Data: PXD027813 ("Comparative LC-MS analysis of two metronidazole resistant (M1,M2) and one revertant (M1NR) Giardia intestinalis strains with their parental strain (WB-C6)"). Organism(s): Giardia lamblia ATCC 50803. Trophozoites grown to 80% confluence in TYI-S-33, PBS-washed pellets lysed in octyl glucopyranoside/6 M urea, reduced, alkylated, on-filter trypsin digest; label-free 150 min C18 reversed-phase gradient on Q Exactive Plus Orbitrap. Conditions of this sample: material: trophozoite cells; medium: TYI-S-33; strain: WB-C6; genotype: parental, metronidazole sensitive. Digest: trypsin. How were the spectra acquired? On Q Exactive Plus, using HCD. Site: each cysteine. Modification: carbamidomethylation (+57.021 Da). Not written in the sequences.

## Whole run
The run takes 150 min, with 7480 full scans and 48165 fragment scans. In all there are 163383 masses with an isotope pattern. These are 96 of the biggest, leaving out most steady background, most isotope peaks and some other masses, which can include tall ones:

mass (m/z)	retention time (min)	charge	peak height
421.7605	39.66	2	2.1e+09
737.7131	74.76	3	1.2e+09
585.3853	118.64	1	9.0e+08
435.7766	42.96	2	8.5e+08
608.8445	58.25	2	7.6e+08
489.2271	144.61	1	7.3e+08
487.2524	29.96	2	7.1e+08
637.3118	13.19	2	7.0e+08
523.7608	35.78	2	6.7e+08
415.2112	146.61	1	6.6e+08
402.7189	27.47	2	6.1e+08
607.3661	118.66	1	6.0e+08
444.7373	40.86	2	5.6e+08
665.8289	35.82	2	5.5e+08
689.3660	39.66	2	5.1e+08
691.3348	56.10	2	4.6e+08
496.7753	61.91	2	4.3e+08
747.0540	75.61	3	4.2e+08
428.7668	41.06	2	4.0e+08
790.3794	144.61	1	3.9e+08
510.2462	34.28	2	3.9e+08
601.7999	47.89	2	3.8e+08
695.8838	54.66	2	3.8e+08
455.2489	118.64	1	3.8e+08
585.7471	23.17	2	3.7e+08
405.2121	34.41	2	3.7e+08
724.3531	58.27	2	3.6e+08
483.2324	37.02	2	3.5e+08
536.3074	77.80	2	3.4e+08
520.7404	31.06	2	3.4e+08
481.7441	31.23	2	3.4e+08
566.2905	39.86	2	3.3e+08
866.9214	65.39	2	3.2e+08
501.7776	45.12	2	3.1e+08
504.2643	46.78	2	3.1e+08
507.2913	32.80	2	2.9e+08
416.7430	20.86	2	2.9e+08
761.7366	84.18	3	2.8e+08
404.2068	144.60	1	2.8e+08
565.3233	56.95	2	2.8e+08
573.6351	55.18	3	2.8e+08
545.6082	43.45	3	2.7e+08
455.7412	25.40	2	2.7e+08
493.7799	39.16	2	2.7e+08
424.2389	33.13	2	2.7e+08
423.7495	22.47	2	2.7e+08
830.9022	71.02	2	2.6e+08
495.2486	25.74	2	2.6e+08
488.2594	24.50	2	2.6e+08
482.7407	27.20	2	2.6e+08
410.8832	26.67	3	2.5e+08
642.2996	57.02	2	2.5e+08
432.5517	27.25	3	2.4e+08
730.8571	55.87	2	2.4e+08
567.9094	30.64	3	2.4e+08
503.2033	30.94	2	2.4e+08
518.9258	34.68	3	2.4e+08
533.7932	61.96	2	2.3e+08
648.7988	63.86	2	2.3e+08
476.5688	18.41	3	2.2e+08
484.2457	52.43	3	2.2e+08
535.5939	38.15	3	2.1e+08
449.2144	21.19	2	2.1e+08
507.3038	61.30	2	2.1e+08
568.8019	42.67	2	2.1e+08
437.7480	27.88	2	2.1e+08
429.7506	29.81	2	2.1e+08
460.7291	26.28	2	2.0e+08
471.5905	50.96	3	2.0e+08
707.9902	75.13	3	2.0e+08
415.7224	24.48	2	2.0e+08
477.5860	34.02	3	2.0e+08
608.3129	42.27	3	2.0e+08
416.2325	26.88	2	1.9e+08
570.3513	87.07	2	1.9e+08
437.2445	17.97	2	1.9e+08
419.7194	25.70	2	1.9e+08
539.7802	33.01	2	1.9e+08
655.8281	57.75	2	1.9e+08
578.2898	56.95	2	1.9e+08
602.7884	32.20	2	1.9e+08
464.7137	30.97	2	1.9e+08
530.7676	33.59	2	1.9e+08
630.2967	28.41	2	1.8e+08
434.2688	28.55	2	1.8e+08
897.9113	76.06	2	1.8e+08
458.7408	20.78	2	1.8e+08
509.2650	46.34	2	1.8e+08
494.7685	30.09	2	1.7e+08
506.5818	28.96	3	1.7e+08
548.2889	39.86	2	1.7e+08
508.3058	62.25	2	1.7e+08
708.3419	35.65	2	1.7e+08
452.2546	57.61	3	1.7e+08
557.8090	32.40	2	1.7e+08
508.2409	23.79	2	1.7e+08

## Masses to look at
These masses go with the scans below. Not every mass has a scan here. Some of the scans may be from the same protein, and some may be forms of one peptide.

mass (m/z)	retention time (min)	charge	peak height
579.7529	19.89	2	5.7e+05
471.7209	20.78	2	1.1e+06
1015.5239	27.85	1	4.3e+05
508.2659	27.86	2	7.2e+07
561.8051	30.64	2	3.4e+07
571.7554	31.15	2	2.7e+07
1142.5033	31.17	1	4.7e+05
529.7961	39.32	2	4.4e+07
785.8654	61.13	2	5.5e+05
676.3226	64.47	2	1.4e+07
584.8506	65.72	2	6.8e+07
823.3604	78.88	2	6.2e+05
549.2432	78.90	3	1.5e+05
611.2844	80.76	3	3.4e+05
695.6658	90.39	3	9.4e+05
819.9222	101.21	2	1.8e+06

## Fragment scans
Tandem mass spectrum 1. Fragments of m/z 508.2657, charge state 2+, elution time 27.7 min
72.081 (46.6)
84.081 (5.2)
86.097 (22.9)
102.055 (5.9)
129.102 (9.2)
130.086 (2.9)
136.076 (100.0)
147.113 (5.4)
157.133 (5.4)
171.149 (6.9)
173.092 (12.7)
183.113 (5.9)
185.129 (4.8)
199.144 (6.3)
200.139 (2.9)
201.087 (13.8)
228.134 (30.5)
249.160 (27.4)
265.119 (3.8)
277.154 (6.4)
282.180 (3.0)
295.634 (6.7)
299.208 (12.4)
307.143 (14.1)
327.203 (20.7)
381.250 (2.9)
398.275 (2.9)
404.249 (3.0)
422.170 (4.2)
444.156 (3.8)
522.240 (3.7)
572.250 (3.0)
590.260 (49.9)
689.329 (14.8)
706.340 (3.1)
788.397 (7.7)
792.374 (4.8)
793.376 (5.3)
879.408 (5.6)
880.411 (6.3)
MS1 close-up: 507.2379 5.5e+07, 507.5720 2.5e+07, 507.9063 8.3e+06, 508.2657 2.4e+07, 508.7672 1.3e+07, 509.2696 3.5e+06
Likeliest peptide: AGVVVPADCK [0.99]
Protein: Aldehyde-alcohol dehydrogenase (GL50803_0093358, A8B3J7)
Explained peaks:
147.113	y1
307.143	y2
422.170	y3
590.260	y5
295.634	y5^2+
689.329	y6
788.397	y7
228.134	b3
327.203	b4
129.102	y1-18
130.086	y1-17
572.250	y5-18
200.139	a3
299.208	a4
171.149	internal VV-28
199.144	internal VV
444.156	internal PADC
72.081	imm. V
84.081	imm. K-17

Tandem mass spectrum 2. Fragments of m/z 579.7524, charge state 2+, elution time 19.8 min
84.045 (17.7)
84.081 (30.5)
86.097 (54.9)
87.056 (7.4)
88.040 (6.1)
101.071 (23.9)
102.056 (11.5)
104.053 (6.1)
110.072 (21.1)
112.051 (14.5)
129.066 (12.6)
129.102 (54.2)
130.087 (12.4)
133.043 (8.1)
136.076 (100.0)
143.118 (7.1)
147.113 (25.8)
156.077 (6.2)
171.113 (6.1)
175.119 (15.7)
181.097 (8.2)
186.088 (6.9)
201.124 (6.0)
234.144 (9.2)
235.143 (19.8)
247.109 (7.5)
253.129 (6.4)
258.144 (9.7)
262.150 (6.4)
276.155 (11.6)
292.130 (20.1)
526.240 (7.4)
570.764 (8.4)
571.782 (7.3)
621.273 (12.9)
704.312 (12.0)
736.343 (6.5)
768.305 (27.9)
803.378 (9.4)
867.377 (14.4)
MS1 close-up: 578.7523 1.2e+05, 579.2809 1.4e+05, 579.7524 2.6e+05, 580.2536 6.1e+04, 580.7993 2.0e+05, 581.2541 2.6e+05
Likeliest peptide: GAYVM[Oxidation]TEDEK [0.99]
Protein: Aldehyde-alcohol dehydrogenase (GL50803_0093358, A8B3J7)
Explained peaks:
147.113	y1
276.155	y2
621.273	y5
768.305	y6
867.377	y7
129.066	b2
292.130	b3
129.102	y1-18
130.087	y1-17
258.144	y2-18
704.312	y6-64
803.378	y7-64
101.071	a2
247.109	internal VM[Oxidation]
84.045	imm. E-18
84.081	imm. K-17
88.040	imm. D
102.056	imm. E
104.053	imm. M
136.076	imm. Y

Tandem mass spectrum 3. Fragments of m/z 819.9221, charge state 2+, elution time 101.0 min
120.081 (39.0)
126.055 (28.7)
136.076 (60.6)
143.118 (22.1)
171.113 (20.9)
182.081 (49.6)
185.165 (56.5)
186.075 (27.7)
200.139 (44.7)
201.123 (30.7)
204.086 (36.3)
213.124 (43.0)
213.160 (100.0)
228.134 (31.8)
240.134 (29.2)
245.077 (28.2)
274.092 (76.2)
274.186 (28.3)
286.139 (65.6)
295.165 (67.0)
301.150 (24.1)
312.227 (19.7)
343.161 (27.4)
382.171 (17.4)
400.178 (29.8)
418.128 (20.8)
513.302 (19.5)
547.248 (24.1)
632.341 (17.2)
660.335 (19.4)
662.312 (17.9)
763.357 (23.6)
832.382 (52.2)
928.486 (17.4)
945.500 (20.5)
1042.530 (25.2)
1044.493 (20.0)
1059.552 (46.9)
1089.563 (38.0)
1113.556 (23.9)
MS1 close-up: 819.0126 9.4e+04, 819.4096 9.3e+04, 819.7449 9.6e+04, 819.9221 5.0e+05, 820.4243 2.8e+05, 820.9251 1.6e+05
Likeliest peptide: IVVNSPSTFGGIGDLY [0.90]
Protein: Aldehyde-alcohol dehydrogenase (GL50803_0093358, A8B3J7)
Explained peaks:
182.081	y1
295.165	y2
213.160	b2
312.227	b3
513.302	b5
945.500	b9
1059.552	b11
185.165	a2
228.134	internal GGI
286.139	internal PST
301.150	internal VNS
343.161	internal GIGD
547.248	internal PSTFGG
120.081	imm. F
136.076	imm. Y

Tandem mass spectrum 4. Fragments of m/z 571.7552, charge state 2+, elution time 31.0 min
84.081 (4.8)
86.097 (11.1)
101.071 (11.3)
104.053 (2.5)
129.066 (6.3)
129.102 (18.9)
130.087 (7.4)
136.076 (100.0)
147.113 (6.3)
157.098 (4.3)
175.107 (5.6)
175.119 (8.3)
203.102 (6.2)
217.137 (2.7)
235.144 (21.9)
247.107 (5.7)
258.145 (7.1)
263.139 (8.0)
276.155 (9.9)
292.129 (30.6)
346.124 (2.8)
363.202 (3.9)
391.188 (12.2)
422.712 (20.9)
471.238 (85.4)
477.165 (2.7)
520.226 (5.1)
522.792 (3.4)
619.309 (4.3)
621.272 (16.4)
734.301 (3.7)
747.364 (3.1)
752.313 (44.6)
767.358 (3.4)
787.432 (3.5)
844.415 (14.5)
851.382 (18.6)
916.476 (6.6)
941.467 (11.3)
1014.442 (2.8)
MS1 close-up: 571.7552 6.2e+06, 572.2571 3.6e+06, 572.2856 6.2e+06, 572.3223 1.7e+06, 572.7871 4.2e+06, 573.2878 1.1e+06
Compared with scan 2, the neutral mass is about 15.99 Da lighter. Shared peaks include that scan's b2, b3, y1, y2 and y5. Moved by the same mass: scan 2's y6 to 752.313, y7 to 851.382.
Likeliest peptide: GAYVMTEDEK [0.99]
Protein: Aldehyde-alcohol dehydrogenase (GL50803_0093358, A8B3J7)
Explained peaks:
147.113	y1
276.155	y2
520.226	y4
621.272	y5
752.313	y6
851.382	y7
1014.442	y8
129.066	b2
292.129	b3
129.102	y1-18
130.087	y1-17
258.145	y2-18
734.301	y6-18
101.071	a2
235.144	internal YV-28
263.139	internal YV
346.124	internal TED
477.165	internal MTED
84.081	imm. K-17
104.053	imm. M
136.076	imm. Y

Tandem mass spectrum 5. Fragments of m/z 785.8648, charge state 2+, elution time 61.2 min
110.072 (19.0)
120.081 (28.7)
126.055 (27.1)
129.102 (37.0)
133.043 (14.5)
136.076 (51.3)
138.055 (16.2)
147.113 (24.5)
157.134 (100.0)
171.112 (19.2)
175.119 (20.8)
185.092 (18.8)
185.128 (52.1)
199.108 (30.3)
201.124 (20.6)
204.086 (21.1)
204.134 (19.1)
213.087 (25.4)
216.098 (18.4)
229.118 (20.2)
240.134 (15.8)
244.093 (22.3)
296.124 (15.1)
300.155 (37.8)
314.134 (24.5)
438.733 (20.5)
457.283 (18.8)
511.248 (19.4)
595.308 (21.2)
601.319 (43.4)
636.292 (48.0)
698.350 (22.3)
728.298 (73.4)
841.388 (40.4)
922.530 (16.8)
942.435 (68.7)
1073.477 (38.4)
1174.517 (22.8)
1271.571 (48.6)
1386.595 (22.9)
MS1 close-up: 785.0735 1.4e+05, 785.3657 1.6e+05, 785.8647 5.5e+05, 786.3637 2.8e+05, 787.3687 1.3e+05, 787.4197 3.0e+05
Likeliest peptide: AIDPTMTIGCGSYGK [0.50]; ALDPTMTIGCGSYGK [0.50]
Protein: Aldehyde-alcohol dehydrogenase (GL50803_0093358, A8B3J7)
Explained peaks (first sequence):
147.113	y1
204.134	y2
511.248	y5
728.298	y7
841.388	y8
942.435	y9
1073.477	y10
1174.517	y11
1271.571	y12
636.292	y12^2+
1386.595	y13
185.128	b2
300.155	b3
129.102	y1-18
157.134	a2
171.112	internal IG
185.092	internal DP-28
199.108	internal PT
201.124	internal ID-28
213.087	internal DP
229.118	internal ID
296.124	internal DPT-18
314.134	internal DPT
133.043	imm. C(cam)
136.076	imm. Y

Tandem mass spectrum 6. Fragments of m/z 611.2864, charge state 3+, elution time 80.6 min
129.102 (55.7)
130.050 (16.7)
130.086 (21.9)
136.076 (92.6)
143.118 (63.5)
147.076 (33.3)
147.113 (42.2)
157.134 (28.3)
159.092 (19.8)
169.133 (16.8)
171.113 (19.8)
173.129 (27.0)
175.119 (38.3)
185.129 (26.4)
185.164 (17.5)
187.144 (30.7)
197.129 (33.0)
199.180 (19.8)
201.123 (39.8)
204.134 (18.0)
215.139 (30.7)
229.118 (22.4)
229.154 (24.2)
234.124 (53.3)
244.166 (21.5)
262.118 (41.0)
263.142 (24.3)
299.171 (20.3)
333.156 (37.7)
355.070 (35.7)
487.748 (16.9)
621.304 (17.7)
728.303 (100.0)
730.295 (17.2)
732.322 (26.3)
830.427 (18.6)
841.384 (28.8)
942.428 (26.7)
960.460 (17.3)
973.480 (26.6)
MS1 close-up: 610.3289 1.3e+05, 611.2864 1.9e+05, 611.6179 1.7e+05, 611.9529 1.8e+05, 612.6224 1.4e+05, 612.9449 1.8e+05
Likeliest peptide: NFAIDPTMTIGCGSYGK [0.45]; NFALDPTMTIGCGSYGK [0.45]
Protein: Aldehyde-alcohol dehydrogenase (GL50803_0093358, A8B3J7)
Explained peaks (first sequence):
147.113	y1
204.134	y2
728.303	y7
841.384	y8
942.428	y9
262.118	b2
333.156	b3
129.102	y1-18
130.086	y1-17
234.124	a2
136.076	imm. Y

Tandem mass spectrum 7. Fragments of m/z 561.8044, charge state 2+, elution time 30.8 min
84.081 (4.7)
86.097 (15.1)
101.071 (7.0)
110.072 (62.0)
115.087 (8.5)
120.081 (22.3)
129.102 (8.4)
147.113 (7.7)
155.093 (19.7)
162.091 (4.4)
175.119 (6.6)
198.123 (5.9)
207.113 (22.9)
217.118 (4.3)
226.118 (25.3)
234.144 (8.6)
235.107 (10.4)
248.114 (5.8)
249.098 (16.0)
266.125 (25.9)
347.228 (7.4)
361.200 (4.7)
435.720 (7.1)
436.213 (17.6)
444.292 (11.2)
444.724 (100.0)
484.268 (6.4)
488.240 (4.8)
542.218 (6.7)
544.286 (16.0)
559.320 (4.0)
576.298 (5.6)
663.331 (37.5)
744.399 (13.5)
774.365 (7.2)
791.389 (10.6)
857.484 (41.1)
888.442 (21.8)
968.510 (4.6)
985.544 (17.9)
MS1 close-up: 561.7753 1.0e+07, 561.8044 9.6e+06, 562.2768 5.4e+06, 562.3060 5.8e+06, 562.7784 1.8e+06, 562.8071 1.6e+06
Likeliest peptide: HQLNADIVGR [0.99]
Protein: Aldehyde-alcohol dehydrogenase (GL50803_0093358, A8B3J7)
Explained peaks:
175.119	y1
444.292	y4
559.320	y5
744.399	y7
857.484	y8
985.544	y9
266.125	b2
968.510	y9-17
484.268	y9-18^2+
248.114	b2-18
249.098	b2-17
361.200	b3-18
86.097	imm. L/I
101.071	imm. Q
110.072	imm. H

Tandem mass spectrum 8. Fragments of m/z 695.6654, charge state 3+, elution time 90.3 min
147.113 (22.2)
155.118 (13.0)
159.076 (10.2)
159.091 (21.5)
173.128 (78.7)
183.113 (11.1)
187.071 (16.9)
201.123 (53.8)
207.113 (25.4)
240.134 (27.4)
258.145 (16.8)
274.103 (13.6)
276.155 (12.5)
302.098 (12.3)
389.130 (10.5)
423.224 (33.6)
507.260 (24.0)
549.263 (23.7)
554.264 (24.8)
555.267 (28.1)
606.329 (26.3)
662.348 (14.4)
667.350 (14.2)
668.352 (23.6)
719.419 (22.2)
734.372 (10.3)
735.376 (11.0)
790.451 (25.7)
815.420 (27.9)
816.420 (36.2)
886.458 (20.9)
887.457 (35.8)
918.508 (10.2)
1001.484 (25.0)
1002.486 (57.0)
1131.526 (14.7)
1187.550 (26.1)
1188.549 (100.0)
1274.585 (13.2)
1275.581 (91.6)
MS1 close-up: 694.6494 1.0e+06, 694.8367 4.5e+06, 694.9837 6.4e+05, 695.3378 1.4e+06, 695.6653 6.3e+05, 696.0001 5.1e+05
Likeliest peptide: SFDNGVVCASEQAIVCVTK selected as M+1 [0.90]
Protein: Aldehyde-alcohol dehydrogenase (GL50803_0093358, A8B3J7)
Explained peaks:
147.113	y1
507.260	y4
606.329	y5
719.419	y6
790.451	y7
918.508	y8
207.113	a2

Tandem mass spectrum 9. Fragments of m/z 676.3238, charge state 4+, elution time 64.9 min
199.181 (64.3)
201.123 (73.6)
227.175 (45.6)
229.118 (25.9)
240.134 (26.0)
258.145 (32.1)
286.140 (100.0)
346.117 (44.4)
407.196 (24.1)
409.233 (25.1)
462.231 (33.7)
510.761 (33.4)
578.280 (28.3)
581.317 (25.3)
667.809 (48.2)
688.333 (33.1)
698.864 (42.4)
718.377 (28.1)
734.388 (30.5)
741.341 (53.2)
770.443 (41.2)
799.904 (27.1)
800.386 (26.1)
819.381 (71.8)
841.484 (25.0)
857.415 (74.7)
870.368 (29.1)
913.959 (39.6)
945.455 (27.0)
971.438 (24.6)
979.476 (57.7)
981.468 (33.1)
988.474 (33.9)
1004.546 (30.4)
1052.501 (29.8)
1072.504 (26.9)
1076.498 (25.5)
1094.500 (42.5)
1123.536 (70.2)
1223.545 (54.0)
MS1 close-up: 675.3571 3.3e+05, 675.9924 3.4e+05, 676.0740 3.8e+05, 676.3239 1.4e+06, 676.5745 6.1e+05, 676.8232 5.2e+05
Likeliest peptide: AVDICGQMIDMAGAGHTAAIHTAPHR selected as M+1 [0.90]
Protein: Aldehyde-alcohol dehydrogenase (GL50803_0093358, A8B3J7)
Explained peaks:
409.233	y3
581.317	y5
718.377	y6
240.134	y6^3+
698.864	y14^2+
734.388	y15^2+
799.904	y16^2+
857.415	y17^2+
913.959	y18^2+
979.476	y19^2+
286.140	b3
988.474	b9
741.341	b22^3+
971.438	b9-17
258.145	a3
346.117	internal CGQ

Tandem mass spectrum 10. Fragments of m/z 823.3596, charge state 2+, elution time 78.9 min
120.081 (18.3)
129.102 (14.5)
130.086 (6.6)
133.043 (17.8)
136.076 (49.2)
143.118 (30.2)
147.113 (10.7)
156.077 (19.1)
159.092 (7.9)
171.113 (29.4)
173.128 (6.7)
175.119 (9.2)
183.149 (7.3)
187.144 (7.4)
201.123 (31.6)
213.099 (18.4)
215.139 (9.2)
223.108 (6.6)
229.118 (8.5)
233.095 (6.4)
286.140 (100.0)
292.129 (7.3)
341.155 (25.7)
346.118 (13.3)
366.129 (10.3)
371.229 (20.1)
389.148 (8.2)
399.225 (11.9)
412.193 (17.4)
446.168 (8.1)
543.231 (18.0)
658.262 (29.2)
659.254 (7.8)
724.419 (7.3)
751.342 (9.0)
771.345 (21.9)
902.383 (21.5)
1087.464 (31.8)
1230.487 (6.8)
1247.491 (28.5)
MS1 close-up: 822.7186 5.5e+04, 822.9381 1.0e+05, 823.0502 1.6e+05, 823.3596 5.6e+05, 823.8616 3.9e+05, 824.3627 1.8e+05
Likeliest peptide: AVDICGQMIDMAGAGH [0.99]
Protein: Aldehyde-alcohol dehydrogenase (GL50803_0093358, A8B3J7)
Explained peaks:
156.077	y1
213.099	y2
341.155	y4
412.193	y5
543.231	y6
658.262	y7
771.345	y8
902.383	y9
1087.464	y11
1247.491	y12
171.113	b2
286.140	b3
399.225	b4
143.118	a2
371.229	a4
201.123	internal DI-28
229.118	internal DI
346.118	internal CGQ
389.148	internal DIC
446.168	internal DICG
133.043	imm. C(cam)

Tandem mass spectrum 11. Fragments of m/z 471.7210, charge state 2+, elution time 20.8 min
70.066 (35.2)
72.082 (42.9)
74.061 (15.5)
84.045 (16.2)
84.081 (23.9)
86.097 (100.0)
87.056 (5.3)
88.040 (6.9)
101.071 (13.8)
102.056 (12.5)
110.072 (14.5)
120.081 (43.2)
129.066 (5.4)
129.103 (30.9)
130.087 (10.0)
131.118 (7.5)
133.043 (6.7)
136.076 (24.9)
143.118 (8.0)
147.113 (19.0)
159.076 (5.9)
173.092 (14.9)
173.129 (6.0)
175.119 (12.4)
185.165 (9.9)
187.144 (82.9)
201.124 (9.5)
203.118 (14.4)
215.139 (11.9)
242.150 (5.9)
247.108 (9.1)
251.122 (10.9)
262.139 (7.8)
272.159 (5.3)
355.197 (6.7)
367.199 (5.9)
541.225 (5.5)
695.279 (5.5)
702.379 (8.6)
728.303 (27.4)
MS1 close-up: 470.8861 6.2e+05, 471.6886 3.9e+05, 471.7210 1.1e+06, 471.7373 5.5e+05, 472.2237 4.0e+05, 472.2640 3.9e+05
Likeliest peptide: TIGCGSYGK [0.30]; other [0.70]
Protein: Aldehyde-alcohol dehydrogenase (GL50803_0093358, A8B3J7), if the peptide is right
Explained peaks:
147.113	y1
367.199	y3
728.303	y7
215.139	b2
272.159	b3
129.103	y1-18
130.087	y1-17
74.061	a1
187.144	a2
84.081	imm. K-17
86.097	imm. L/I
133.043	imm. C(cam)
136.076	imm. Y

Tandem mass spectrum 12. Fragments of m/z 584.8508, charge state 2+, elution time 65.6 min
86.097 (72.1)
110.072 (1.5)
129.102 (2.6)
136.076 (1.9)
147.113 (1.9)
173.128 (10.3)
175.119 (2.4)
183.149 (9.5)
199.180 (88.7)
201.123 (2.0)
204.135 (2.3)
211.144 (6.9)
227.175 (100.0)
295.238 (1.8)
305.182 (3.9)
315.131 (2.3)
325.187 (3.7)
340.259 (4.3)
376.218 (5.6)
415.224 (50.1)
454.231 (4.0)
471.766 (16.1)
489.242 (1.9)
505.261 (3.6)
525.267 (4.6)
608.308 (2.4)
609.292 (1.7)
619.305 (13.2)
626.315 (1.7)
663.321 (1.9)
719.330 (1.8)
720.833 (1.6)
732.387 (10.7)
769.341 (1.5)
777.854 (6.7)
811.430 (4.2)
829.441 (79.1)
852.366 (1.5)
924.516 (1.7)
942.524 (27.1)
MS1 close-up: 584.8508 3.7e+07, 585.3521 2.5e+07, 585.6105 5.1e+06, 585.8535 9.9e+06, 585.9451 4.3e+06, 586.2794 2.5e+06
Likeliest peptide: LILPLNEATGK [0.99]
Protein: Aldehyde-alcohol dehydrogenase (GL50803_0093358, A8B3J7)
Explained peaks:
147.113	y1
204.135	y2
305.182	y3
376.218	y4
505.261	y5
619.305	y6
732.387	y7
829.441	y8
415.224	y8^2+
942.524	y9
471.766	y9^2+
227.175	b2
340.259	b3
129.102	y1-18
811.430	y8-18
924.516	y9-18
199.180	a2
183.149	internal LP-28
211.144	internal LP
315.131	internal NEA
325.187	internal PLN
454.231	internal PLNE
525.267	internal PLNEA
626.315	internal PLNEAT
86.097	imm. L/I

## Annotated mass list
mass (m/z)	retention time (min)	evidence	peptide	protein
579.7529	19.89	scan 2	GAYVM[Oxidation]TEDEK	Aldehyde-alcohol dehydrogenase (A8B3J7)
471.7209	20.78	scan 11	TIGCGSYGK (only a guess)	Aldehyde-alcohol dehydrogenase (A8B3J7), if the peptide is right
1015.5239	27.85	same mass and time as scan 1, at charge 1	AGVVVPADCK	Aldehyde-alcohol dehydrogenase (A8B3J7)
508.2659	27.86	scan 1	AGVVVPADCK	Aldehyde-alcohol dehydrogenase (A8B3J7)
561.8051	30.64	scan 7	HQLNADIVGR	Aldehyde-alcohol dehydrogenase (A8B3J7)
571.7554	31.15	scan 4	GAYVMTEDEK	Aldehyde-alcohol dehydrogenase (A8B3J7)
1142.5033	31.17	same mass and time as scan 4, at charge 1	GAYVMTEDEK	Aldehyde-alcohol dehydrogenase (A8B3J7)
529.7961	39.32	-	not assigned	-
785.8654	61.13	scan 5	AIDPTMTIGCGSYGK (I or L uncertain)	Aldehyde-alcohol dehydrogenase (A8B3J7)
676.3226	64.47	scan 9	AVDICGQMIDMAGAGHTAAIHTAPHR selected as M+1	Aldehyde-alcohol dehydrogenase (A8B3J7)
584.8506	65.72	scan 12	LILPLNEATGK	Aldehyde-alcohol dehydrogenase (A8B3J7)
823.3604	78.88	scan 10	AVDICGQMIDMAGAGH	Aldehyde-alcohol dehydrogenase (A8B3J7)
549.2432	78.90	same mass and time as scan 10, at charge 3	AVDICGQMIDMAGAGH	Aldehyde-alcohol dehydrogenase (A8B3J7)
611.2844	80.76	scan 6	NFAIDPTMTIGCGSYGK (I or L uncertain)	Aldehyde-alcohol dehydrogenase (A8B3J7)
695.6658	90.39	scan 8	SFDNGVVCASEQAIVCVTK selected as M+1	Aldehyde-alcohol dehydrogenase (A8B3J7)
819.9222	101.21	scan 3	IVVNSPSTFGGIGDLY	Aldehyde-alcohol dehydrogenase (A8B3J7)

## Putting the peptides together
- Scans 1, 2, 3, 4, 5, 6, 7, 8, 9, 10 and 12: 10 peptides of Aldehyde-alcohol dehydrogenase (GL50803_0093358, A8B3J7). These scans cover residues 249-267, 281-290, 296-316, 325-334, 371-396 and 412-444 of its 888 residues. Scan 11 may belong here too.